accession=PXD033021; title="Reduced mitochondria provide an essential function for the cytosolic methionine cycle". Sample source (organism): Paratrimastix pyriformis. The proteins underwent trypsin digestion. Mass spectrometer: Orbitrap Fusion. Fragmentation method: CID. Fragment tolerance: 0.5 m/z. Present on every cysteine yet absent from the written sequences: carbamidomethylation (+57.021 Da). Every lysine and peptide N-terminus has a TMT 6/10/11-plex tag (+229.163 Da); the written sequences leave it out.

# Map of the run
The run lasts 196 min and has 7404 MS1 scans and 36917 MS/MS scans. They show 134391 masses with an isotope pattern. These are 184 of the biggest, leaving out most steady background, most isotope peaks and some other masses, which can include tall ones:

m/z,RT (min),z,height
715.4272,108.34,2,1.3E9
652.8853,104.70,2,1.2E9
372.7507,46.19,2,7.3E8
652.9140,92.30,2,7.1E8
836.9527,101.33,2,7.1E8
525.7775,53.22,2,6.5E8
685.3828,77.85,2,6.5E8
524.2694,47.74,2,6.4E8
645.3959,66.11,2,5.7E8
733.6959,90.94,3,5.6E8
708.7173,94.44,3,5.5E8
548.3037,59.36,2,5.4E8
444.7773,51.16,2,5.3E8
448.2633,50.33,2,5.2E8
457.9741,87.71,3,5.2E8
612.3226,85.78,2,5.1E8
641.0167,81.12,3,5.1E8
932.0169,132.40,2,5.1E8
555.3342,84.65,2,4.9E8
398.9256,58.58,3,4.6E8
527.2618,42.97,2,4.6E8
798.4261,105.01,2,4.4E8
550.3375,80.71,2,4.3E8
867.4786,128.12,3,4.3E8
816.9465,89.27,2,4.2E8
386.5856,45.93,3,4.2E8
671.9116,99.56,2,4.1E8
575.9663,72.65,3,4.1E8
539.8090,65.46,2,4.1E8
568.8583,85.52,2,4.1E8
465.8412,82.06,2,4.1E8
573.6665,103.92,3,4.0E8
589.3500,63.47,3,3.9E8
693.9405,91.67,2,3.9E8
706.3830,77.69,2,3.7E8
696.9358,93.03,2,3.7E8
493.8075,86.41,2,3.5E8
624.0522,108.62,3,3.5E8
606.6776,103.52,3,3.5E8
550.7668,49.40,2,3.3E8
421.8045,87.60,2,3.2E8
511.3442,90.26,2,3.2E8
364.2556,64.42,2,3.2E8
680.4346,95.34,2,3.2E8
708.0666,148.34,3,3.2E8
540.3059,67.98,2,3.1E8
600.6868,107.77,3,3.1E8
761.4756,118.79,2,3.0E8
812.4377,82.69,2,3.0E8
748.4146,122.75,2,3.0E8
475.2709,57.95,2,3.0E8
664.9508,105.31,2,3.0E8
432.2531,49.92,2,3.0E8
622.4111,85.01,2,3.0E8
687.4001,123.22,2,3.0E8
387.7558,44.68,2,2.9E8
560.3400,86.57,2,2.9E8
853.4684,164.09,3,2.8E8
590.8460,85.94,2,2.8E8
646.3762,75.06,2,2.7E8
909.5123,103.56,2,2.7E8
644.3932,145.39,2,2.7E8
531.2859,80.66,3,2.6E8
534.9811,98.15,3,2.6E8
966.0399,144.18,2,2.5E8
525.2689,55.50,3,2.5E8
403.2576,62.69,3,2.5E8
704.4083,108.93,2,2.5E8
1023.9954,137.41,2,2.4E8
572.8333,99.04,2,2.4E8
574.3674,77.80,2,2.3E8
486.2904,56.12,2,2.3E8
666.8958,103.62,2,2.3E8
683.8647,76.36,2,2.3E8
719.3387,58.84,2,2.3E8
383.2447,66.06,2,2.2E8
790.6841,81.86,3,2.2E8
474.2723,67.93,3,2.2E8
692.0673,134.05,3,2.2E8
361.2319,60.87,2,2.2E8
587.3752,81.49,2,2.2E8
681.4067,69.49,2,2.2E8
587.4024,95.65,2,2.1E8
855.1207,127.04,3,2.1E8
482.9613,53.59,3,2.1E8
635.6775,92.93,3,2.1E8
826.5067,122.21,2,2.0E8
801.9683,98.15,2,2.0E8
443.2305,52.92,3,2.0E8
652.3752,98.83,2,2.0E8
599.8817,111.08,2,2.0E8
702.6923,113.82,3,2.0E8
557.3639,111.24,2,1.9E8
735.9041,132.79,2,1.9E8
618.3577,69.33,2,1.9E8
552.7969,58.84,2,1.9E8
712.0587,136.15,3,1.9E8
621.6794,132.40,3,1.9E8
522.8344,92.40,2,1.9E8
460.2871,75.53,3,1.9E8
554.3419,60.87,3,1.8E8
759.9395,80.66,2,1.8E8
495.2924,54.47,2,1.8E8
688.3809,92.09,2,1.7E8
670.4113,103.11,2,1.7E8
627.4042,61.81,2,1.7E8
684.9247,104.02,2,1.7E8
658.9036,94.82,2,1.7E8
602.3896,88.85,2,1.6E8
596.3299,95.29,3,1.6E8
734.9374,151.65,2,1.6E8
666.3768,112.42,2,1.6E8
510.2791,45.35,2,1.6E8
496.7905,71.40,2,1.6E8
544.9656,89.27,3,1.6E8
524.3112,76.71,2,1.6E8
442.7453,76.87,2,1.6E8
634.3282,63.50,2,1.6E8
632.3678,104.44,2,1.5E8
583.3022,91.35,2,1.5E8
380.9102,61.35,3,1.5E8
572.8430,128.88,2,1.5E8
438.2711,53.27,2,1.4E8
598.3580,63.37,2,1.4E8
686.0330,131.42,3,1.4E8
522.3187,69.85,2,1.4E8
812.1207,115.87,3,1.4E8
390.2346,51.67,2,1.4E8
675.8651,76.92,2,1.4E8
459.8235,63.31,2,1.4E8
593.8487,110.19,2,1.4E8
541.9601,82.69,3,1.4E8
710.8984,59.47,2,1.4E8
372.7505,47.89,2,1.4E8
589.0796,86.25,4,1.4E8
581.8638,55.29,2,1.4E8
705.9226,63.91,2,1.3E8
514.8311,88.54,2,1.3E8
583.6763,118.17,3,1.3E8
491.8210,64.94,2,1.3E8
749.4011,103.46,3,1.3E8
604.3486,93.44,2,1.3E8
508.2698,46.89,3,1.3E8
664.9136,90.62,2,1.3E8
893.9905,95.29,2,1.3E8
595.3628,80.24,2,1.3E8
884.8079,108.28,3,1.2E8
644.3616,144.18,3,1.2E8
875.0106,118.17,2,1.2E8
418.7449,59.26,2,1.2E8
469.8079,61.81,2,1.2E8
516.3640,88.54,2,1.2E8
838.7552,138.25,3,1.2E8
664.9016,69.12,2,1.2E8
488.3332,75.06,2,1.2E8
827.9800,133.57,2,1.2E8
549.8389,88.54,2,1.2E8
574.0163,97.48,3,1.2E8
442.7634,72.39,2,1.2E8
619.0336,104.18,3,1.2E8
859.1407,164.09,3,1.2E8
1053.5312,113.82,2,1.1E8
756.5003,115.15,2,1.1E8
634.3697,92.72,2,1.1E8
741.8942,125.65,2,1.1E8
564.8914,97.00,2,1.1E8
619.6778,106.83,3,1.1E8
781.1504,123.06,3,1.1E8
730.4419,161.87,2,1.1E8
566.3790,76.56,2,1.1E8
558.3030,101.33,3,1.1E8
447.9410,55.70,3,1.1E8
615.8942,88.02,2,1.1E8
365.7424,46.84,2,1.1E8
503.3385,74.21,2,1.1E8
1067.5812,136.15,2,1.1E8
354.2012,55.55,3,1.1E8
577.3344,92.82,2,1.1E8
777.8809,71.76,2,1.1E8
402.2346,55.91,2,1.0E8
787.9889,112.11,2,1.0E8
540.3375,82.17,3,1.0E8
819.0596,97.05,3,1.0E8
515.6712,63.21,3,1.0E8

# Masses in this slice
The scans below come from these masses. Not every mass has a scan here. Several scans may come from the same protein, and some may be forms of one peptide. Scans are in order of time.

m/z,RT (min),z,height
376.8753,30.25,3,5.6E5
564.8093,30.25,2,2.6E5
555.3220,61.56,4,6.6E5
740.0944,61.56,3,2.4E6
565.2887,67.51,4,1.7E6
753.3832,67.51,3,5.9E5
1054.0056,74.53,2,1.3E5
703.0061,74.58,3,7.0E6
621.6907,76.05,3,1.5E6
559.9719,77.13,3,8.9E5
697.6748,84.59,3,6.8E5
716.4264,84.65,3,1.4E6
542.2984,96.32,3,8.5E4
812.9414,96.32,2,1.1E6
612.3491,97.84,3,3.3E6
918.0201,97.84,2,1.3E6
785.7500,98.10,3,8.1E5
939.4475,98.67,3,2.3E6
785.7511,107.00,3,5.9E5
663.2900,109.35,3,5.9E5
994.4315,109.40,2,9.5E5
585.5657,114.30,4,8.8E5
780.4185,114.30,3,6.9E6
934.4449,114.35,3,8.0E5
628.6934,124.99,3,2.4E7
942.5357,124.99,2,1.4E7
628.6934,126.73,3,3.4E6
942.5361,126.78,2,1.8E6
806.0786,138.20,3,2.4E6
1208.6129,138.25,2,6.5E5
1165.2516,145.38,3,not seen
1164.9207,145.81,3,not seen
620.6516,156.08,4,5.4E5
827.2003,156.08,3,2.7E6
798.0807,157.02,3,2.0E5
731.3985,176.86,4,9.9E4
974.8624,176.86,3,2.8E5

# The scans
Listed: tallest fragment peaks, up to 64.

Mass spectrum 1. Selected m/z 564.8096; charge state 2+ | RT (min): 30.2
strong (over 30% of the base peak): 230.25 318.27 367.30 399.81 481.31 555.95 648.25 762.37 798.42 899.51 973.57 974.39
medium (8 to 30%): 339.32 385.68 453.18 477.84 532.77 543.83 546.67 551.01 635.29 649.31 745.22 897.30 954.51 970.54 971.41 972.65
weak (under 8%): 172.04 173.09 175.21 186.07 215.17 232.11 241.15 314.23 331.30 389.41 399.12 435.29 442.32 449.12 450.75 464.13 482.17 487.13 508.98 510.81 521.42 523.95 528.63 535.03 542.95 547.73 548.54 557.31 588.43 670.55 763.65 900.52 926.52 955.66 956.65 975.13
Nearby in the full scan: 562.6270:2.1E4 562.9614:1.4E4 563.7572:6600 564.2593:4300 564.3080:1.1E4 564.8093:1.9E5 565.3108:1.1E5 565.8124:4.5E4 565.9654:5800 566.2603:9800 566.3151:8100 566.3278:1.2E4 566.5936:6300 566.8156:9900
ID: HNPGYVGR
Confidence in the match: very strong
Lower-ranked matches: none
Peak assignments: 648.25 -> y6 | 762.37 -> y7 | 481.31 -> b2 | 555.95 -> precursor-H2O 2+ | 399.81 -> b5 2+ | 367.30 -> b1 | 318.27 -> b4 2+ | 798.42 -> b5 | 954.51 -> b7 | 897.30 -> b6 | 551.01 -> y5 | 339.32 -> a1 | 477.84 -> b7 2+ | 635.29 -> b4 | 649.31 -> y6 isotope | 453.18 -> a2 | 745.22 -> y7-NH3 | 955.66 -> b7 isotope | 232.11 -> y2 | 482.17 -> b2 isotope | 175.21 -> y1 | 314.23 -> y3-NH3 | 215.17 -> y2-NH3 | 331.30 -> y3 | 464.13 -> b2-NH3 | 926.52 -> a7

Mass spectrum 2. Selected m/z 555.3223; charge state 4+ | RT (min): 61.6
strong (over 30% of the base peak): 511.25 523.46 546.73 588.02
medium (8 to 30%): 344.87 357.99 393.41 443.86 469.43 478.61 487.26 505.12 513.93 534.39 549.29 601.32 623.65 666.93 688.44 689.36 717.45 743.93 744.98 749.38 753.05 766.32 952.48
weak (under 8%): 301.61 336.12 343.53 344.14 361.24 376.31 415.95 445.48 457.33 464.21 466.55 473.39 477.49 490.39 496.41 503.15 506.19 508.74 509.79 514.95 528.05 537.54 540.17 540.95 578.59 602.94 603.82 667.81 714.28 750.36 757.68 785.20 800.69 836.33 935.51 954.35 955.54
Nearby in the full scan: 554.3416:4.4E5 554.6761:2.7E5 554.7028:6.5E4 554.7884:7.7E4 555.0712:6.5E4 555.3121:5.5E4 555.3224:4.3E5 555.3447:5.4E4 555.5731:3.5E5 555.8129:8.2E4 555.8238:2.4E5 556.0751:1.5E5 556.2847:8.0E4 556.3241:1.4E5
ID: DQQIATSAEKPNTK
Confidence in the match: very strong
Lower-ranked matches: none
Peak assignments: 688.44 -> y4 | 717.45 -> y9 2+ | 766.32 -> b10 2+ | 344.87 -> y4 2+ | 513.93 -> b8-H2O 2+ | 623.65 -> y7 2+ | 753.05 -> y10 2+ | 393.41 -> b5 2+ | 443.86 -> b6 2+ | 666.93 -> y8 2+ | 601.32 -> b3 | 487.26 -> b7 2+ | 689.36 -> y4 isotope | 714.28 -> b4 | 473.39 -> b2 | 376.31 -> y1

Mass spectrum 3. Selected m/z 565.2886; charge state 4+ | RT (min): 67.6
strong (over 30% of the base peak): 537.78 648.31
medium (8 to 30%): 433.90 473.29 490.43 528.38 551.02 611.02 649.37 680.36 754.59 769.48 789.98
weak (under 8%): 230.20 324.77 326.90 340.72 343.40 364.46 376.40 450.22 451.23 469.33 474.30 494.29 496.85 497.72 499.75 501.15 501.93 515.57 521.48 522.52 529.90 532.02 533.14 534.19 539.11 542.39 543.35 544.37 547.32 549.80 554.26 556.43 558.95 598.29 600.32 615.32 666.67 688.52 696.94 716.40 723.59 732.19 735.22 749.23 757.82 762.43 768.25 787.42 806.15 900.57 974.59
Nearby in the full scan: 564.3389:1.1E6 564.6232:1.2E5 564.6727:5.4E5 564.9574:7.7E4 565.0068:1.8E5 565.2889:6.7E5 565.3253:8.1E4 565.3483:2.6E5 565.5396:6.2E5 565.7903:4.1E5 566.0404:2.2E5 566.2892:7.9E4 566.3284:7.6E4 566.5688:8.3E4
ID: LVTHADYVACHNPGYVGR
Confidence in the match: very strong
Lower-ranked matches: none
Peak assignments: 537.78 -> b12 3+ | 648.31 -> y6 | 433.90 -> b6 2+ | 649.37 -> y6 isotope | 789.98 -> y14 2+ | 680.36 -> b4 or b10 2+ | 754.59 -> y13 2+ | 543.35 -> b3 | 696.94 -> y12 2+ | 762.43 -> y7 | 615.32 -> y11 2+ | 494.29 -> y4

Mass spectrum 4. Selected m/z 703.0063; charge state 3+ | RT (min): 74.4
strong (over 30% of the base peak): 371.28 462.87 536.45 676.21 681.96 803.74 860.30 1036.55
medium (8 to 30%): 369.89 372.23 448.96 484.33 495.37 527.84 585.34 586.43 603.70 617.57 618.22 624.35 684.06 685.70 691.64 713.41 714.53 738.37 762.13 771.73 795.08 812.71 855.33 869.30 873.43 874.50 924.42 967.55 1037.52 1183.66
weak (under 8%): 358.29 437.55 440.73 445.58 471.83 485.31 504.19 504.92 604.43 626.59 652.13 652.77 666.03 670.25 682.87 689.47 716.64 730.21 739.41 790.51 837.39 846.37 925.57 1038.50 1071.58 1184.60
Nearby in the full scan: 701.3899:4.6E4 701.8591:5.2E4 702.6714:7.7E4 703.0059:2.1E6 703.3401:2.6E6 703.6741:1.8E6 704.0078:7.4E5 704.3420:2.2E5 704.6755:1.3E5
ID: QHENWM(ox)YCQTLPVR
Confidence in the match: very strong
Lower-ranked matches: none
Peak assignments: 536.45 -> b6 2+ | 371.28 -> y3 | 462.87 -> b5 2+ | 1036.55 -> y8 | 873.43 -> y7 | 585.34 -> y5 | 812.71 -> b10 2+ | 1037.52 -> y8 isotope | 618.22 -> b7 2+ | 869.30 -> b11 2+ | 762.13 -> b9 2+ | 713.41 -> y6 | 369.89 -> b4 2+ | 495.37 -> b2 | 484.33 -> y4 | 738.37 -> b4 | 685.70 -> y10 2+ | 372.23 -> y3 isotope | 624.35 -> b3 | 714.53 -> y6 isotope | 924.42 -> b5 | 1183.66 -> y9 | 485.31 -> y4 isotope | 739.41 -> b4 isotope | 358.29 -> b1 | 1184.60 -> y9 isotope | 1071.58 -> b6 | 925.57 -> b5 isotope

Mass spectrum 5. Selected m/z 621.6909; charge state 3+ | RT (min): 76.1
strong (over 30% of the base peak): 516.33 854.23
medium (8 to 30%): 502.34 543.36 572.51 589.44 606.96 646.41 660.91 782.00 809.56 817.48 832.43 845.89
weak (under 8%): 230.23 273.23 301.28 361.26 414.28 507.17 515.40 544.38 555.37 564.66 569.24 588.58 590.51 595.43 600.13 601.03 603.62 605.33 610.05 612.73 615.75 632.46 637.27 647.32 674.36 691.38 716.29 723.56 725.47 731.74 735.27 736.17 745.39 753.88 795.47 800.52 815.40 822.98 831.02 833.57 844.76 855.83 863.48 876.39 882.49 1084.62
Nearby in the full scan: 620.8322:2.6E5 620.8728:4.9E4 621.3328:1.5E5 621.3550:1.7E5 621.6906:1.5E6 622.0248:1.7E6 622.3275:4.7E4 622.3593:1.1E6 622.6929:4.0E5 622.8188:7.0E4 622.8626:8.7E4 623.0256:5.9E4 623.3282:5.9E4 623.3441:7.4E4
ID: ALEMKPYPTQAR
Confidence in the match: very strong
Lower-ranked matches: none
Peak assignments: 516.33 -> b5 2+ | 832.43 -> y7 | 646.41 -> b7 2+ or a4 | 660.91 -> y9 2+ | 543.36 -> b3 | 809.56 -> b10 2+ | 782.00 -> y11 2+ | 572.51 -> y5 | 745.39 -> b9 2+ | 595.43 -> y8 2+ | 615.75 -> precursor-H2O 3+ | 725.47 -> y10 2+ | 833.57 -> y7 isotope | 301.28 -> b1 | 674.36 -> b4 | 414.28 -> b2 | 544.38 -> b3 isotope

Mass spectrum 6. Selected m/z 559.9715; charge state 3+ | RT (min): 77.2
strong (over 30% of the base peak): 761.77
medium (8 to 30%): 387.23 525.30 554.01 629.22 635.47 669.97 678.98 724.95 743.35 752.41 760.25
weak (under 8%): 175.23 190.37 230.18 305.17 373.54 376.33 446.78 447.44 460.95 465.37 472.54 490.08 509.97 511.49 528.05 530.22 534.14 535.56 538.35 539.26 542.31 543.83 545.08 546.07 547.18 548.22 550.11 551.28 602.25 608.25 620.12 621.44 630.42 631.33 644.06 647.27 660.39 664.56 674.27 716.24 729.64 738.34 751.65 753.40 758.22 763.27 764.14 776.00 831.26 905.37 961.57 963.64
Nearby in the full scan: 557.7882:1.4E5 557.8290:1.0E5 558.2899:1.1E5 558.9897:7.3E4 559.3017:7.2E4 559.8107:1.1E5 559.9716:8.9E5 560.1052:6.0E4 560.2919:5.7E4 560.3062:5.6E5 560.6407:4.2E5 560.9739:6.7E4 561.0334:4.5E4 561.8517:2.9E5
ID: GKEFEGYSFR
Confidence in the match: very strong
Lower-ranked matches: none
Peak assignments: 678.98 -> b8 2+ | 525.30 -> b5 2+ | 635.47 -> b7 2+ | 752.41 -> b9 2+ | 743.35 -> b9-H2O 2+ | 669.97 -> b8-H2O 2+ | 387.23 -> b3 2+ | 629.22 -> y5 | 175.23 -> y1 | 460.95 -> b4 2+ | 905.37 -> y7 | 630.42 -> y5 isotope | 758.22 -> y6

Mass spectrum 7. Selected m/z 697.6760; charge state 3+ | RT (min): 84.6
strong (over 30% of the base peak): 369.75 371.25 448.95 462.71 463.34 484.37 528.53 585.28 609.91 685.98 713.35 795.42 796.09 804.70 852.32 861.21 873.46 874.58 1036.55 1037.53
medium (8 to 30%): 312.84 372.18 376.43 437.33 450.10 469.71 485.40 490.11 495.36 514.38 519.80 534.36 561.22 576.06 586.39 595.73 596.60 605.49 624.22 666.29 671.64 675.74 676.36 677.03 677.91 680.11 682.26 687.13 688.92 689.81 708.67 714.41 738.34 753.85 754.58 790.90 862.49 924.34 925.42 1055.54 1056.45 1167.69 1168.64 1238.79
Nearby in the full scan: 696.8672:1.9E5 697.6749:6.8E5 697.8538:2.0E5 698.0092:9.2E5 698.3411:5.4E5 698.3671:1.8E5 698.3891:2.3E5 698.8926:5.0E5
Compared with scan 4, this peptide measures about 15.99 Da lighter. Recurring here: that scan's b5, b5 2+, y3, y4, y5, y6, y7 and y8. Moved by the same mass, divided by the ion's charge: that scan's b6 to 1055.54, b6 2+ to 528.53, b7 2+ to 609.91, b9 2+ to 753.85, b10 2+ to 804.70.
ID: QHENWMYCQTLPVR
Confidence in the match: very strong
Lower-ranked matches: none
Peak assignments: 462.71 -> b5 2+ | 528.53 -> b6 2+ | 371.25 -> y3 | 1036.55 -> y8 | 609.91 -> b7 2+ | 873.46 -> y7 | 804.70 -> b10 2+ | 1037.53 -> y8 isotope | 861.21 -> b11 2+ | 795.42 -> b10-H2O 2+ | 369.75 -> b4 2+ | 585.28 -> y5 | 484.37 -> y4 | 713.35 -> y6 | 753.85 -> b9 2+ | 372.18 -> y3 isotope | 738.34 -> b4 | 495.36 -> b2 | 1055.54 -> b6 | 714.41 -> y6 isotope | 586.39 -> y5 isotope | 1167.69 -> y9 | 1056.45 -> b6 isotope | 437.33 -> y7 2+ | 624.22 -> b3 | 485.40 -> y4 isotope | 924.34 -> b5 | 312.84 -> b3 2+

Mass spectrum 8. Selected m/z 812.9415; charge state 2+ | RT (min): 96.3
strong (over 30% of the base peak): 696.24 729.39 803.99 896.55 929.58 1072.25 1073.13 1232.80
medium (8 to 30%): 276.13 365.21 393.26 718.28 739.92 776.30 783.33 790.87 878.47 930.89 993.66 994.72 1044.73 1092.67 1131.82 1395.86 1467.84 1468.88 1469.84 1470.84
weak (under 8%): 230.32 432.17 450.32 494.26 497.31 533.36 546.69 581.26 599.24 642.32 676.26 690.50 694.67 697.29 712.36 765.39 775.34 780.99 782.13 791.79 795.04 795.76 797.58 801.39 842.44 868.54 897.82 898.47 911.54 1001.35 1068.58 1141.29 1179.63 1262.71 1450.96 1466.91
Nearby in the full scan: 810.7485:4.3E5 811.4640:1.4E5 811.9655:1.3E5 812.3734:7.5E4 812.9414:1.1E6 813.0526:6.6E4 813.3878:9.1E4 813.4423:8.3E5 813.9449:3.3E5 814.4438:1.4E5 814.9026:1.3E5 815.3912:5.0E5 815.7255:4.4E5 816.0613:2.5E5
ID: YTSDSLPVSTLGR
Confidence in the match: very strong
Lower-ranked matches: none
Peak assignments: 929.58 -> y9 | 696.24 -> b4 | 803.99 -> precursor-H2O 2+ | 896.55 -> b6 | 1232.80 -> y12 | 729.39 -> y7 | 1131.82 -> y11 | 783.33 -> b5 | 393.26 -> b1 | 1092.67 -> b8 | 1044.73 -> y10 | 878.47 -> b6-H2O | 993.66 -> b7 | 365.21 -> a1 | 1450.96 -> b12 | 494.26 -> b2 | 868.54 -> a6 | 842.44 -> y8 | 533.36 -> y5 | 697.29 -> b4 isotope | 765.39 -> b5-H2O | 581.26 -> b3 | 1179.63 -> b9 | 1262.71 -> b10-H2O | 712.36 -> y7-NH3 | 911.54 -> y9-H2O

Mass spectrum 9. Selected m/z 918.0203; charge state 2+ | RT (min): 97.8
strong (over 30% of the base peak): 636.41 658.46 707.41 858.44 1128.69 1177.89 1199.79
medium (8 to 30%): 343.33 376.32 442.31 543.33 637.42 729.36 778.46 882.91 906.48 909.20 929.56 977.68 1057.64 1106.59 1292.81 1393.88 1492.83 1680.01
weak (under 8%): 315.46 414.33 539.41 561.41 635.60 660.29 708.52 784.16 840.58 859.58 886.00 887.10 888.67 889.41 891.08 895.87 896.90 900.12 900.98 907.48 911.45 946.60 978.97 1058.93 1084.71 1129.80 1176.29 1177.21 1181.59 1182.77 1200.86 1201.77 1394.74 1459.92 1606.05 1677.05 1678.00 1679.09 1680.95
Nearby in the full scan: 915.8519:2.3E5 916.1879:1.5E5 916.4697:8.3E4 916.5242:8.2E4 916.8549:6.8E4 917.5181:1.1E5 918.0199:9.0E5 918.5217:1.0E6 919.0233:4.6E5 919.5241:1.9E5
ID: LVTDAEAQAAPYK
Confidence in the match: very strong
Lower-ranked matches: none
Peak assignments: 636.41 -> y3 | 1199.79 -> b10 | 658.46 -> b4 | 1177.89 -> y9 | 1128.69 -> b9 | 858.44 -> b6 | 707.41 -> y4 | 1057.64 -> b8 | 778.46 -> y5 | 977.68 -> y7 | 909.20 -> precursor-H2O 2+ | 1393.88 -> y11 | 376.32 -> y1 | 929.56 -> b7 | 442.31 -> b2 | 729.36 -> b5 | 906.48 -> y6 | 1492.83 -> y12 | 343.33 -> b1 | 1292.81 -> y10 | 637.42 -> y3 isotope | 543.33 -> b3 | 1106.59 -> y8 | 1200.86 -> b10 isotope | 889.41 -> y6-NH3 | 315.46 -> a1 | 1459.92 -> b12 | 1129.80 -> b9 isotope | 539.41 -> y2 | 708.52 -> y4 isotope | 840.58 -> b6-H2O | 907.48 -> y6 isotope | 1181.59 -> b10-H2O | 1394.74 -> y11 isotope | 859.58 -> b6 isotope | 414.33 -> a2 | 911.45 -> b7-H2O

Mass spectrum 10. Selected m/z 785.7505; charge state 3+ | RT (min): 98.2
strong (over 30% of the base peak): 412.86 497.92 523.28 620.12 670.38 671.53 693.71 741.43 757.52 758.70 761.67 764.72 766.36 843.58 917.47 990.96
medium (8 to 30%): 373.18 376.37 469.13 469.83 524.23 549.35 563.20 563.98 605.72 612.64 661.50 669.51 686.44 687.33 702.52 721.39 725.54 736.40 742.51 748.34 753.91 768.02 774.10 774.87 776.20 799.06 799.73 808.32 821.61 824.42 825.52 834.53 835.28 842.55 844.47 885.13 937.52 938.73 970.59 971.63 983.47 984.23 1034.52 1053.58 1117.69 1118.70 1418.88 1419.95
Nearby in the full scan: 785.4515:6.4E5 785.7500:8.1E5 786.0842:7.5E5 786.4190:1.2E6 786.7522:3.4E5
ID: TGNGQHIGMIM(ox)QTAFFK
Confidence in the match: very strong
Lower-ranked matches: none
Peak assignments: 670.38 -> y3 | 843.58 -> b14 2+ | 766.36 -> y11 2+ | 620.12 -> b10 2+ | 693.71 -> b11 2+ | 741.43 -> y4 | 757.52 -> b12 2+ | 523.28 -> y2 | 497.92 -> b8 2+ | 990.96 -> b16 2+ | 412.86 -> b6 2+ | 671.53 -> y3 isotope | 563.20 -> b9 2+ | 687.33 -> b5 | 842.55 -> y5 | 824.42 -> b6 | 834.53 -> b14-H2O 2+ | 376.37 -> y1 | 799.06 -> b13-H2O 2+ | 1117.69 -> y7 | 970.59 -> y6 | 742.51 -> y4 isotope | 937.52 -> b7 | 825.52 -> b6 isotope | 1118.70 -> y7 isotope | 748.34 -> b12-H2O 2+ | 524.23 -> y2 isotope | 971.63 -> y6 isotope

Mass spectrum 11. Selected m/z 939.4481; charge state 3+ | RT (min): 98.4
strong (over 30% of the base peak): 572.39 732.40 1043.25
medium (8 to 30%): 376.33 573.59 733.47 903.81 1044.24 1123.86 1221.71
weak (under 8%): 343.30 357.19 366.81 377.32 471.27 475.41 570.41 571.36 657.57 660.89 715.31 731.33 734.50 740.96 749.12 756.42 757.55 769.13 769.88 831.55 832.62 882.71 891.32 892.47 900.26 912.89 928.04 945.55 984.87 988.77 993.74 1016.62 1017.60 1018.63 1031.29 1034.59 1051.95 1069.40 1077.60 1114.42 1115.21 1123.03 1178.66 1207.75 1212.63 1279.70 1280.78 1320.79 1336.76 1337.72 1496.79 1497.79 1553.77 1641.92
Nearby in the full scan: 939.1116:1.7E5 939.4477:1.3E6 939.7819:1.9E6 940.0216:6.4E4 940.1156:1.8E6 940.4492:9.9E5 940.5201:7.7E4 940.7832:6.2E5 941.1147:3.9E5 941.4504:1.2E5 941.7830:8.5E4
ID: IQVSVM(ox)DCTGCGSCANVCPVK
Confidence in the match: very strong
Lower-ranked matches: none
Peak assignments: 1043.25 -> b17 2+ | 732.40 -> y4 | 572.39 -> y3 | 733.47 -> y4 isotope | 1123.86 -> y18 2+ | 376.33 -> y1 | 570.41 -> b3 | 831.55 -> y5 | 756.42 -> b5 | 1279.70 -> b9 | 1123.03 -> b18 2+ | 366.81 -> y4 2+ | 1018.63 -> b7 | 1280.78 -> b9 isotope | 1016.62 -> y7 | 1496.79 -> b11 | 757.55 -> b5 isotope | 1178.66 -> b8 | 832.62 -> y5 isotope | 571.36 -> b3 isotope | 1017.60 -> y7 isotope | 377.32 -> y1 isotope | 657.57 -> b4 | 475.41 -> y2 | 471.27 -> b2 | 945.55 -> y6 | 343.30 -> b1 | 1553.77 -> b12 | 1320.79 -> y10 | 1336.76 -> b10

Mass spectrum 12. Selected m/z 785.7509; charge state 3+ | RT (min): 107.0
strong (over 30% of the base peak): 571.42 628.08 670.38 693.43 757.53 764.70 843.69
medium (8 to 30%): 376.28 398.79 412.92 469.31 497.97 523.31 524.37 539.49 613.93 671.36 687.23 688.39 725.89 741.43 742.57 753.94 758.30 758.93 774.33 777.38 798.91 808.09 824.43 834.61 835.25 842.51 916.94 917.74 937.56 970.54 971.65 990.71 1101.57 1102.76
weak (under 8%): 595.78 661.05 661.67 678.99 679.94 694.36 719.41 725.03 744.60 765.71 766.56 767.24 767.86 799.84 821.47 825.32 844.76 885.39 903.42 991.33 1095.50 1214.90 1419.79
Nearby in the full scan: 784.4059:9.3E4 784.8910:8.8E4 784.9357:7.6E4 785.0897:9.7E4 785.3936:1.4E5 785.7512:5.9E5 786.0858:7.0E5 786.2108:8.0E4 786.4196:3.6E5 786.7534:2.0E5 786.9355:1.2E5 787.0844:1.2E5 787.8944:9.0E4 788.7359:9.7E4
The same precursor as scan 10, but 9 min later. A modification may sit on another residue here, which would move the fragments between the two sites. The peaks in common include that scan's b16 2+, y1, y2, y3, y4, y5, y6 and y11 2+.
ID: TGNGQHIGM(ox)IMQTAFFK
Confidence in the match: very strong
Lower-ranked matches: none
Peak assignments: 628.08 -> b10 2+ | 843.69 -> b14 2+ | 670.38 -> y3 | 757.53 -> b12 2+ | 571.42 -> b9 2+ | 693.43 -> b11 2+ | 842.51 -> y5 | 741.43 -> y4 | 523.31 -> y2 | 412.92 -> b6 2+ | 1101.57 -> y7 | 798.91 -> b13-H2O 2+ | 671.36 -> y3 isotope | 824.43 -> b6 | 970.54 -> y6 | 916.94 -> b15 2+ | 497.97 -> b8 2+ | 990.71 -> b16 2+ | 687.23 -> b5 | 376.28 -> y1 | 469.31 -> b7 2+ | 1102.76 -> y7 isotope | 971.65 -> y6 isotope | 808.09 -> b13 2+ | 835.25 -> y12 2+ | 937.56 -> b7 | 524.37 -> y2 isotope | 766.56 -> y11 2+ | 825.32 -> b6 isotope

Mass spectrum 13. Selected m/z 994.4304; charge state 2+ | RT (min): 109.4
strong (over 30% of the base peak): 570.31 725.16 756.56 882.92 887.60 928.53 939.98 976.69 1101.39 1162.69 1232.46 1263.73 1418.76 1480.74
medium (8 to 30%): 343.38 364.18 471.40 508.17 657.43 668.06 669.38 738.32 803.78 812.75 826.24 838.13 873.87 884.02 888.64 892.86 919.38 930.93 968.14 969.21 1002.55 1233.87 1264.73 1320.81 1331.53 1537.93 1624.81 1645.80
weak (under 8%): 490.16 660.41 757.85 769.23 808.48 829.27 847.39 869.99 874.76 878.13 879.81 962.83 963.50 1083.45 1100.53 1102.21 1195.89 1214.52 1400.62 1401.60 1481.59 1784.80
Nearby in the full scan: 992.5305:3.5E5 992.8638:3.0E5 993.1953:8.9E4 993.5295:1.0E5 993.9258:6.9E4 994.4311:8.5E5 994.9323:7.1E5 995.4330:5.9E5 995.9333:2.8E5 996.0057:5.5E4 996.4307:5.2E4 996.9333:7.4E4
Compared with scan 11, the neutral mass is about 828.48 Da lighter. Shared peaks include scan 11's b1, b2, b3, b4 and b5.
ID: IQVSVMDCTGCGSCAN
Confidence in the match: very strong
Lower-ranked matches: none
Peak assignments: 887.60 -> b6 | 756.56 -> b5 | 1263.73 -> b9 | 1232.46 -> y11 | 570.31 -> b3 | 1101.39 -> y10 | 1480.74 -> b11 | 1418.76 -> y13 | 1162.69 -> b8 | 725.16 -> y7 | 1624.81 -> b13 | 471.40 -> b2 | 1002.55 -> b7 | 1320.81 -> b10 | 657.43 -> b4 | 826.24 -> y8 | 508.17 -> y5 | 343.38 -> b1 | 1645.80 -> y15 | 364.18 -> y3 | 888.64 -> b6 isotope | 1264.73 -> b9 isotope | 1331.53 -> y12 | 1537.93 -> b12 | 1481.59 -> b11 isotope | 1083.45 -> y10-H2O | 1401.60 -> y13-NH3 | 1400.62 -> y13-H2O | 1784.80 -> b14 | 1214.52 -> y11-H2O | 1102.21 -> y10 isotope | 490.16 -> y5-H2O | 808.48 -> y8-H2O

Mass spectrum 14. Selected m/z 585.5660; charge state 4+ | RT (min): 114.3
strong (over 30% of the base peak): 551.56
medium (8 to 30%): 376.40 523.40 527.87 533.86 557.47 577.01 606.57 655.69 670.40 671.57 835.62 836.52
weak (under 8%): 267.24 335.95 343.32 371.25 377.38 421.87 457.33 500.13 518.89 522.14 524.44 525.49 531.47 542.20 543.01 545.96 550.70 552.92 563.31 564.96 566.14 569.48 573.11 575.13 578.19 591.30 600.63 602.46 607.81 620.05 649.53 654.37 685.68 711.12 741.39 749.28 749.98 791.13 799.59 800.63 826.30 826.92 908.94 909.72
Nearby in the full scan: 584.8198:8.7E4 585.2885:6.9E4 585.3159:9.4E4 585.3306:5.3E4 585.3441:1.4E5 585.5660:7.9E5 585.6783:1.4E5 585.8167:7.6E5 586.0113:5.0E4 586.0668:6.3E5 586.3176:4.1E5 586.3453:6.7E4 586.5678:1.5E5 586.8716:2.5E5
Against scan 10, the neutral mass is about 15.99 Da lighter. Recurring here: that scan's b10 2+, y1 and y2. Shifted by that mass, divided by the ion's charge: that scan's b11 2+ to 685.68, b14 2+ to 835.62.
ID: TGNGQHIGMIMQTAFFK
Confidence in the match: very strong
Lower-ranked matches: none
Peak assignments: 551.56 -> y7 2+ | 523.40 -> y2 | 670.40 -> y3 or b5-NH3 | 835.62 -> b14 2+ | 376.40 -> y1 | 335.95 -> y3 2+ | 524.44 -> y2 isotope | 620.05 -> b10 2+ | 685.68 -> b11 2+ | 908.94 -> b15 2+ | 377.38 -> y1 isotope

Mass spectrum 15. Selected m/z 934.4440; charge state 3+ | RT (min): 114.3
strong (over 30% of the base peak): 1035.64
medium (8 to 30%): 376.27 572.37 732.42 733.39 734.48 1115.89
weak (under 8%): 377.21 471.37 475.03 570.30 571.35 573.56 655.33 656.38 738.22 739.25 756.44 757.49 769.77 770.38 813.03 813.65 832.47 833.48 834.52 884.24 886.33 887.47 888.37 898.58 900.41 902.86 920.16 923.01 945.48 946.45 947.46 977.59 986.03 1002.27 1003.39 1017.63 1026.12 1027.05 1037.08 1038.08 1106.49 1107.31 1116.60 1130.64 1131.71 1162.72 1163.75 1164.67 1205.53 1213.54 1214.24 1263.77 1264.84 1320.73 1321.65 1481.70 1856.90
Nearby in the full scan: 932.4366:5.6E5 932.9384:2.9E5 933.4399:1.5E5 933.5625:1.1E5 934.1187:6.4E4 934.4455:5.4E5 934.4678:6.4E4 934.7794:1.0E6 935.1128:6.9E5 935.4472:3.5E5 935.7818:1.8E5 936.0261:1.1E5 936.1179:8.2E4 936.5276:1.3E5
Against scan 11, the neutral mass is about 15.01 Da lighter. The peaks in common include that scan's b2, b3, b5, y1, y3 and y4. Moved by the same mass, divided by the ion's charge: scan 11's b17 2+ to 1035.64, b18 2+ to 1115.89.
ID: IQVSVMDCTGCGSCAN(deam)VCPVK
Confidence in the match: strong
Lower-ranked matches: none
Peak assignments: 1035.64 -> b17 2+ | 572.37 -> y3 | 732.42 -> y4 | 1115.89 -> b18 2+ | 376.27 -> y1 | 756.44 -> b5 | 573.56 -> y3 isotope | 887.47 -> b6 | 471.37 -> b2 | 946.45 -> y6 | 986.03 -> b16 2+ | 1213.54 -> b20 2+ | 1321.65 -> y10 | 570.30 -> b3 | 1017.63 -> y7 | 947.46 -> y6 isotope | 377.21 -> y1 isotope | 1106.49 -> b18-H2O 2+ | 1481.70 -> y11 | 1320.73 -> b10 | 757.49 -> b5 isotope

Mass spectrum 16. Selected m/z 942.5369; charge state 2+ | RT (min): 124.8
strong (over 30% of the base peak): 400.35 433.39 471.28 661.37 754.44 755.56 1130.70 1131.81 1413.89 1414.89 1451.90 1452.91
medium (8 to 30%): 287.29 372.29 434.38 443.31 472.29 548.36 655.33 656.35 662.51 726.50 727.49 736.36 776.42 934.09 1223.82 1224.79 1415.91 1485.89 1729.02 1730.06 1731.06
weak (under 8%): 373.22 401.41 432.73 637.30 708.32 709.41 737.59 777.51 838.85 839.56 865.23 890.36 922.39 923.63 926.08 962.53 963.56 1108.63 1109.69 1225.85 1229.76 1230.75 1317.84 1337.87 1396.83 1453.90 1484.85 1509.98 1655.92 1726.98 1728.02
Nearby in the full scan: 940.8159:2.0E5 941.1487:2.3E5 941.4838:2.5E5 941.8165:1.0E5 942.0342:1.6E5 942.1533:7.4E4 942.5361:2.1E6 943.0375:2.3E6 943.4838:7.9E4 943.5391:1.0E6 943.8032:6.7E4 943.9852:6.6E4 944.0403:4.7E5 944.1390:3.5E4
ID: GLAPSVPAWDLN(deam)GK
Confidence in the match: very strong
Lower-ranked matches: none
Peak assignments: 433.39 -> y2 | 1130.70 -> y8 | 754.44 -> b6 | 471.28 -> b3 | 1413.89 -> y11 | 661.37 -> y4 | 755.56 -> b6 isotope | 1451.90 -> b12 | 400.35 -> b2 | 726.50 -> a6 | 655.33 -> b5 | 434.38 -> y2 isotope | 472.29 -> b3 isotope | 1223.82 -> b10 | 662.51 -> y4 isotope | 372.29 -> a2 | 736.36 -> b6-H2O | 656.35 -> b5 isotope | 287.29 -> b1 | 776.42 -> y5 | 443.31 -> a3 | 548.36 -> y3 | 401.41 -> b2 isotope | 1484.85 -> y12 | 637.30 -> b5-H2O | 962.53 -> y6 | 777.51 -> y5 isotope | 1229.76 -> y9 | 1108.63 -> b9 | 1396.83 -> y11-NH3

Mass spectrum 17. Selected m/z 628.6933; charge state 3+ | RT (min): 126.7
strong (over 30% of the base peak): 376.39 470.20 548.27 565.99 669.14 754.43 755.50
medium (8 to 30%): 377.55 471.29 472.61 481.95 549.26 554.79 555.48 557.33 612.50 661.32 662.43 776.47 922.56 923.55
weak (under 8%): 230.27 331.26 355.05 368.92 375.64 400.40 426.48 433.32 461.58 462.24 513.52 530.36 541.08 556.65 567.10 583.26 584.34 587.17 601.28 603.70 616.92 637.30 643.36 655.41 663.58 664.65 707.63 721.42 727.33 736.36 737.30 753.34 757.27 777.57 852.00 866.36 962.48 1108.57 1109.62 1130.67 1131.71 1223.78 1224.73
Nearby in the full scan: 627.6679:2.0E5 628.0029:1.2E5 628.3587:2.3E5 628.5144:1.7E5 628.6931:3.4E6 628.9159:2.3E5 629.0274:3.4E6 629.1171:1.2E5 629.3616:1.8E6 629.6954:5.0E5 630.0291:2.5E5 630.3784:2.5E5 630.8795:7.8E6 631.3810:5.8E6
The same neutral mass as scan 16, in a different charge state, but 2 min later. The peaks in common include that scan's b9, b10, y2, y3, y4, y5, y6 and y8.
ID: GLAPSVPAWDLN(deam)GK
Confidence in the match: very strong
Lower-ranked matches: none
Peak assignments: 754.43 -> b6 | 565.99 -> y8 2+ | 669.14 -> b11 2+ | 548.27 -> y3 | 376.39 -> y1 | 549.26 -> y3 isotope | 776.47 -> y5 | 661.32 -> y4 | 554.79 -> b9 2+ | 612.50 -> b10 2+ | 481.95 -> y6 2+ | 922.56 -> b8 | 377.55 -> y1 isotope | 530.36 -> y3-H2O | 655.41 -> b5 | 1223.78 -> b10 | 331.26 -> y4 2+ | 777.57 -> y5 isotope | 1224.73 -> b10 isotope | 433.32 -> y2 | 400.40 -> b2 | 426.48 -> b7 2+ | 1108.57 -> b9 | 736.36 -> b6-H2O | 1130.67 -> y8 | 637.30 -> b5-H2O | 643.36 -> y4-H2O | 707.63 -> y11 2+ | 962.48 -> y6 | 1109.62 -> b9 isotope

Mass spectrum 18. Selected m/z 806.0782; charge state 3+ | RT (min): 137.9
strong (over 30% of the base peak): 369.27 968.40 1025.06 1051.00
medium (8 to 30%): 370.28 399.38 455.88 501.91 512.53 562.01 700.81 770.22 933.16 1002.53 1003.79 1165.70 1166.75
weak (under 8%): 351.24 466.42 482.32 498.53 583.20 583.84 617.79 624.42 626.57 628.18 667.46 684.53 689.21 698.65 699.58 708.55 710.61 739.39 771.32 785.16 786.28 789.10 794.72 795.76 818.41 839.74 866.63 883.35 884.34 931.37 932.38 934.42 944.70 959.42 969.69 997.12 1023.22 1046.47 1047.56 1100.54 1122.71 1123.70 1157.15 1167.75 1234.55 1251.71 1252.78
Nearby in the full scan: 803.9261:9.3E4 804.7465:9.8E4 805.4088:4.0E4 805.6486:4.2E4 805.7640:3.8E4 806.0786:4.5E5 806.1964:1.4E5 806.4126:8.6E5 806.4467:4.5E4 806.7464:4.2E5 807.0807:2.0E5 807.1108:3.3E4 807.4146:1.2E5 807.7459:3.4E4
ID: AECVELAYPASWADAALPPR
Confidence in the match: very strong
Lower-ranked matches: none
Peak assignments: 968.40 -> b16 2+ | 369.27 -> y3 | 1165.70 -> b8 | 1002.53 -> b7 | 1166.75 -> b8 isotope | 501.91 -> b7 2+ | 370.28 -> y3 isotope | 626.57 -> y12 2+ | 1251.71 -> y12 | 482.32 -> y4 | 818.41 -> b5 | 624.42 -> y6 | 739.39 -> y7 | 667.46 -> b10 2+ | 931.37 -> b6 | 351.24 -> y3-H2O

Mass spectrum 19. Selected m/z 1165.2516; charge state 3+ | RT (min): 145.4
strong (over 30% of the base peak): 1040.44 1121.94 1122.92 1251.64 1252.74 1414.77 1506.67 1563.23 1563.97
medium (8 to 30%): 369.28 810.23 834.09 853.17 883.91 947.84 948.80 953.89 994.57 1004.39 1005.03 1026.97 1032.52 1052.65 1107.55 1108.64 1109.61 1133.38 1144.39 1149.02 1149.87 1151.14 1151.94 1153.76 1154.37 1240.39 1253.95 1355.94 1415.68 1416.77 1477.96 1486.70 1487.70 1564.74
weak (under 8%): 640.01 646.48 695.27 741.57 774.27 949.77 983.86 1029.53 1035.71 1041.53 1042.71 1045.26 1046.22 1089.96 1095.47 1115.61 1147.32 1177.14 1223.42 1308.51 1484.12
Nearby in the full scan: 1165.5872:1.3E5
Relative to scan 18, this peptide measures about 1077.52 Da heavier. Shared peaks include scan 18's y3 and y12. Shifted by that mass, divided by the ion's charge: that scan's b7 2+ to 1040.44 (b17 2+ here), b16 2+ to 1506.67 (b26 2+ here).
ID: VNHDAIDLAQ(deam)AECVELAYPASWADAALPPR
Confidence in the match: moderate
Lower-ranked matches: VNHDAIDLAQAECVELAYPASWADAALPPR via the M+1 peak (very weak); VN(deam)HDAIDLAQAECVELAYPASWADAALPPR (very weak)
Peak assignments for the first candidate: 1121.94 -> b18 2+ | 1040.44 -> b17 2+ | 1563.23 -> b27 2+ | 1251.64 -> y12 | 1506.67 -> b26 2+ | 1414.77 -> y13 | 1005.03 -> b16 2+ | 1107.55 -> b8 | 948.80 -> b15 2+ | 810.23 -> y8 | 1108.64 -> b8 isotope | 1154.37 -> y11 | 369.28 -> y3 | 1415.68 -> y13 isotope | 883.91 -> b14 2+ | 994.57 -> b7 | 1308.51 -> y24 2+ | 695.27 -> b4

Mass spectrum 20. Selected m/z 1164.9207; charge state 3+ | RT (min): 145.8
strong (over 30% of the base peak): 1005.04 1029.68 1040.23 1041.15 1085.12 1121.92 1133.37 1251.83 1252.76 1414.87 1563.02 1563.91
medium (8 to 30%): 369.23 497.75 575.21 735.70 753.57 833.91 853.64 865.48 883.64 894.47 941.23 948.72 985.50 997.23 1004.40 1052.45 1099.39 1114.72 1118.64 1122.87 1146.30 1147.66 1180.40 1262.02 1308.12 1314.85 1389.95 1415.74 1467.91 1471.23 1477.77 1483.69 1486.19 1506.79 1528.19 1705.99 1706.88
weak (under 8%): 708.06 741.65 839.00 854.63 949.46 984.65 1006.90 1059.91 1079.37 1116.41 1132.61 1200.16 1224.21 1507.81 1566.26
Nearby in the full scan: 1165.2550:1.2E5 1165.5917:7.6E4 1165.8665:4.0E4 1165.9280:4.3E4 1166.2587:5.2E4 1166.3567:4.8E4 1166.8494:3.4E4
Relative to scan 18, the neutral mass is about 1076.53 Da heavier. The peaks in common include that scan's y3 and y12. Shifted by that mass, divided by the ion's charge: that scan's b7 2+ to 1040.23 (b17 2+ here).
ID: VNHDAIDLAQAECVELAYPASWADAALPPR
Confidence in the match: strong
Lower-ranked matches: none
Peak assignments: 1121.92 -> b18 2+ | 1563.02 -> b27 2+ | 1251.83 -> y12 | 1040.23 -> b17 2+ | 1085.12 -> y20-H2O 2+ | 1252.76 -> y12 isotope | 1414.87 -> y13 | 369.23 -> y3 | 1415.74 -> y13 isotope | 833.91 -> b13 2+ | 1308.12 -> y24 2+ | 883.64 -> b14 2+ | 497.75 -> b7 2+ | 1467.91 -> y14-H2O | 708.06 -> y13 2+

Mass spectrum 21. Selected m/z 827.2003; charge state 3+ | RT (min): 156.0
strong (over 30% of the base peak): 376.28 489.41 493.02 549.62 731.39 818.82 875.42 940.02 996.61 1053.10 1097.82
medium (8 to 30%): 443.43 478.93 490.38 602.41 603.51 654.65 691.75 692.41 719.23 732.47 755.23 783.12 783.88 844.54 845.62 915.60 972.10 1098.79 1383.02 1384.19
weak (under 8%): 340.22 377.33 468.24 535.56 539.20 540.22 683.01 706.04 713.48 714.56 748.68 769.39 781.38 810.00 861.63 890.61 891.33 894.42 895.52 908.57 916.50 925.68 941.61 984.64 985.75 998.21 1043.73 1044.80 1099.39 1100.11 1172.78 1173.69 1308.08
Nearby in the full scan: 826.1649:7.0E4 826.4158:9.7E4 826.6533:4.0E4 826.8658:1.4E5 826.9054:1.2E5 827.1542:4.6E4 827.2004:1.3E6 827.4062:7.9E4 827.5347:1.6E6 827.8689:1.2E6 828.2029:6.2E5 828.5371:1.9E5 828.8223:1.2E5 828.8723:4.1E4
ID: KLANVIPLEQAIELLK
Confidence in the match: very strong
Lower-ranked matches: none
Peak assignments: 549.62 -> b6 2+ | 940.02 -> b13 2+ | 996.61 -> b14 2+ | 875.42 -> b12 2+ | 818.82 -> b11 2+ | 493.02 -> b5 2+ | 1053.10 -> b15 2+ | 1097.82 -> b6 | 731.39 -> y4 | 489.41 -> y2 | 376.28 -> y1 | 783.12 -> b10 2+ | 719.23 -> b9 2+ | 1098.79 -> b6 isotope | 602.41 -> y3 | 844.54 -> y5 | 443.43 -> b4 2+ | 732.47 -> y4 isotope | 692.41 -> y10 2+ | 654.65 -> b8 2+ | 915.60 -> y6 | 845.62 -> y5 isotope | 603.51 -> y3 isotope | 490.38 -> y2 isotope | 377.33 -> y1 isotope | 984.64 -> b5 | 916.50 -> y6 isotope | 1172.78 -> y8 | 985.75 -> b5 isotope | 1173.69 -> y8 isotope | 748.68 -> y11 2+ | 890.61 -> y14 2+ | 683.01 -> y10-H2O 2+ | 713.48 -> y4-H2O

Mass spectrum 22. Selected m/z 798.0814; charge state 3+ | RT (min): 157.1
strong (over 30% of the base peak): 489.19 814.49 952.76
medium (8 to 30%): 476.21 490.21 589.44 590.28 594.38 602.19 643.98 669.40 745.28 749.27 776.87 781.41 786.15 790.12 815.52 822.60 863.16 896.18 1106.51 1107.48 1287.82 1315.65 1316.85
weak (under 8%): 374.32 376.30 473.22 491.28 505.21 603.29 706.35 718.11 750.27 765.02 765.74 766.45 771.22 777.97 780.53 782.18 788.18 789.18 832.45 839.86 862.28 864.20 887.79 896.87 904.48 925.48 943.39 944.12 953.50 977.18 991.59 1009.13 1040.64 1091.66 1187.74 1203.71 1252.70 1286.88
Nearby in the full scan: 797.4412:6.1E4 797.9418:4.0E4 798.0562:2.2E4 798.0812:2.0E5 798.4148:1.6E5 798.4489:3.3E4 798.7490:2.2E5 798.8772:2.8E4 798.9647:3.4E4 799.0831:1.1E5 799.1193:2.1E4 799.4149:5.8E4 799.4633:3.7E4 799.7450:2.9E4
ID: FVLPGAPEFVN(deam)EIM(ox)IPCGR
Confidence in the match: very strong
Lower-ranked matches: none
Peak assignments: 489.19 -> y4 | 952.76 -> b15 2+ | 814.49 -> b6 | 490.21 -> y4 isotope | 896.18 -> b14 2+ | 589.44 -> b3 | 815.52 -> b6 isotope | 602.19 -> y5 | 594.38 -> b9 2+ or y10-H2O 2+ | 1106.51 -> y9 | 643.98 -> b10 2+ | 749.27 -> y6 | 790.12 -> y13 2+ | 1107.48 -> y9 isotope | 476.21 -> b2 | 822.60 -> b13 2+ | 1040.64 -> b8 | 862.28 -> y7 | 1286.88 -> b10 | 1187.74 -> b9 | 750.27 -> y6 isotope | 991.59 -> y8

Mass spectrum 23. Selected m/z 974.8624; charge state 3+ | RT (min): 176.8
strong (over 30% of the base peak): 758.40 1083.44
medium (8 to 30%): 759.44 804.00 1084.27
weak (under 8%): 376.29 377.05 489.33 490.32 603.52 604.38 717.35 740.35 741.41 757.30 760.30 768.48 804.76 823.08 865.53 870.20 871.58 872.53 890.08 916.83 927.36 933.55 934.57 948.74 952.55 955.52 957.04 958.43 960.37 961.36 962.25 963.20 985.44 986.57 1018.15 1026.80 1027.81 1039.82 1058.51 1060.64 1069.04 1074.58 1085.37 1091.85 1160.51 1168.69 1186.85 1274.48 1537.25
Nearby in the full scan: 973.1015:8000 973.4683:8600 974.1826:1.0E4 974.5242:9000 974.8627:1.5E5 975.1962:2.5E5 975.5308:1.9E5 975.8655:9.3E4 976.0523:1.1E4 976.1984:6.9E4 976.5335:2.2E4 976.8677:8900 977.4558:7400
ID: FLLNSPW(kyn)TTIEAMEANLPGDLK
Confidence in the match: strong
Lower-ranked matches: none
Peak assignments: 1083.44 -> b17 2+ | 758.40 -> y5 | 759.44 -> y5 isotope | 804.00 -> b12 2+ | 985.44 -> y7 | 1274.48 -> b21 2+ | 1026.80 -> b16 2+ | 489.33 -> y2 | 871.58 -> y6 | 490.32 -> b2 | 376.29 -> y1 | 986.57 -> y7 isotope

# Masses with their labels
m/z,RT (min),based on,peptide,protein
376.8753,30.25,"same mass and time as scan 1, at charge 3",HNPGYVGR,Pyruvate:ferredoxin oxidoreductase (A0ABQ8UHW7)
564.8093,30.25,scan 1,HNPGYVGR,Pyruvate:ferredoxin oxidoreductase (A0ABQ8UHW7)
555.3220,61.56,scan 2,DQQIATSAEKPNTK,Pyruvate:ferredoxin oxidoreductase (A0ABQ8UHW7)
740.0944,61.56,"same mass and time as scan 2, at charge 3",DQQIATSAEKPNTK,Pyruvate:ferredoxin oxidoreductase (A0ABQ8UHW7)
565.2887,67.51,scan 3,LVTHADYVACHNPGYVGR,Pyruvate:ferredoxin oxidoreductase (A0ABQ8UHW7)
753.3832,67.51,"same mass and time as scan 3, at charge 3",LVTHADYVACHNPGYVGR,Pyruvate:ferredoxin oxidoreductase (A0ABQ8UHW7)
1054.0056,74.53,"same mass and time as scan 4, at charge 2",QHENWM(ox)YCQTLPVR,Pyruvate:ferredoxin oxidoreductase (A0ABQ8UHW7)
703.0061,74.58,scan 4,QHENWM(ox)YCQTLPVR,Pyruvate:ferredoxin oxidoreductase (A0ABQ8UHW7)
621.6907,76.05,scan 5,ALEMKPYPTQAR,Pyruvate:ferredoxin oxidoreductase (A0ABQ8UHW7)
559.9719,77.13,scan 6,GKEFEGYSFR,Pyruvate:ferredoxin oxidoreductase (A0ABQ8UHW7)
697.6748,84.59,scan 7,QHENWMYCQTLPVR,Pyruvate:ferredoxin oxidoreductase (A0ABQ8UHW7)
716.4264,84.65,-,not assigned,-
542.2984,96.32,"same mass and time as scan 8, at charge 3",YTSDSLPVSTLGR,Pyruvate:ferredoxin oxidoreductase (A0ABQ8UHW7)
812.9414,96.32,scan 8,YTSDSLPVSTLGR,Pyruvate:ferredoxin oxidoreductase (A0ABQ8UHW7)
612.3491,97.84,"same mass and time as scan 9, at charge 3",LVTDAEAQAAPYK,Pyruvate:ferredoxin oxidoreductase (A0ABQ8UHW7)
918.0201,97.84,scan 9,LVTDAEAQAAPYK,Pyruvate:ferredoxin oxidoreductase (A0ABQ8UHW7)
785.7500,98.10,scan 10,TGNGQHIGMIM(ox)QTAFFK,Pyruvate:ferredoxin oxidoreductase (A0ABQ8UHW7)
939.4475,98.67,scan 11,IQVSVM(ox)DCTGCGSCANVCPVK,Pyruvate:ferredoxin oxidoreductase (A0ABQ8UHW7)
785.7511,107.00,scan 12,TGNGQHIGM(ox)IMQTAFFK,Pyruvate:ferredoxin oxidoreductase (A0ABQ8UHW7)
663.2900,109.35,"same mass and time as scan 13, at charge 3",IQVSVMDCTGCGSCAN,Pyruvate:ferredoxin oxidoreductase (A0ABQ8UHW7)
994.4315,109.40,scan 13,IQVSVMDCTGCGSCAN,Pyruvate:ferredoxin oxidoreductase (A0ABQ8UHW7)
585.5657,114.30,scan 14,TGNGQHIGMIMQTAFFK,Pyruvate:ferredoxin oxidoreductase (A0ABQ8UHW7)
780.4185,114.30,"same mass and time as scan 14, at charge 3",TGNGQHIGMIMQTAFFK,Pyruvate:ferredoxin oxidoreductase (A0ABQ8UHW7)
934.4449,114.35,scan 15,IQVSVMDCTGCGSCAN(deam)VCPVK,Pyruvate:ferredoxin oxidoreductase (A0ABQ8UHW7)
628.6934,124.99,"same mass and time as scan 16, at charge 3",GLAPSVPAWDLN(deam)GK,Pyruvate:ferredoxin oxidoreductase (A0ABQ8UHW7)
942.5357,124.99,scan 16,GLAPSVPAWDLN(deam)GK,Pyruvate:ferredoxin oxidoreductase (A0ABQ8UHW7)
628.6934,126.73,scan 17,GLAPSVPAWDLN(deam)GK,Pyruvate:ferredoxin oxidoreductase (A0ABQ8UHW7)
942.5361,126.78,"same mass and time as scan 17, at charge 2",GLAPSVPAWDLN(deam)GK,Pyruvate:ferredoxin oxidoreductase (A0ABQ8UHW7)
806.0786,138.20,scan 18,AECVELAYPASWADAALPPR,Pyruvate:ferredoxin oxidoreductase (A0ABQ8UHW7)
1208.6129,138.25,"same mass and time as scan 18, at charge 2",AECVELAYPASWADAALPPR,Pyruvate:ferredoxin oxidoreductase (A0ABQ8UHW7)
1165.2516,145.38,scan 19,VNHDAIDLAQ(deam)AECVELAYPASWADAALPPR (uncertain),"Pyruvate:ferredoxin oxidoreductase (A0ABQ8UHW7), if the peptide is right"
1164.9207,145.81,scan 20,VNHDAIDLAQAECVELAYPASWADAALPPR,Pyruvate:ferredoxin oxidoreductase (A0ABQ8UHW7)
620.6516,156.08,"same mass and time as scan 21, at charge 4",KLANVIPLEQAIELLK,Pyruvate:ferredoxin oxidoreductase (A0ABQ8UHW7)
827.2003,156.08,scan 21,KLANVIPLEQAIELLK,Pyruvate:ferredoxin oxidoreductase (A0ABQ8UHW7)
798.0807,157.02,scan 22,FVLPGAPEFVN(deam)EIM(ox)IPCGR,Pyruvate:ferredoxin oxidoreductase (A0ABQ8UHW7)
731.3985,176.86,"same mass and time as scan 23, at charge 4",FLLNSPW(kyn)TTIEAMEANLPGDLK,Pyruvate:ferredoxin oxidoreductase (A0ABQ8UHW7)
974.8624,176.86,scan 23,FLLNSPW(kyn)TTIEAMEANLPGDLK,Pyruvate:ferredoxin oxidoreductase (A0ABQ8UHW7)

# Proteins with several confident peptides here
- Scans 1, 2, 3, 4, 5, 6, 7, 8, 9, 10, 11, 12, 13, 14, 15, 16, 17, 18, 20, 21, 22 and 23: 17 peptides of Pyruvate:ferredoxin oxidoreductase (PAPYR_5359, A0ABQ8UHW7). These scans cover residues 478-495, 508-529, 551-582, 599-660, 678-691, 711-723 and 733-803 of its 1200 residues. Scan 19 may belong here too.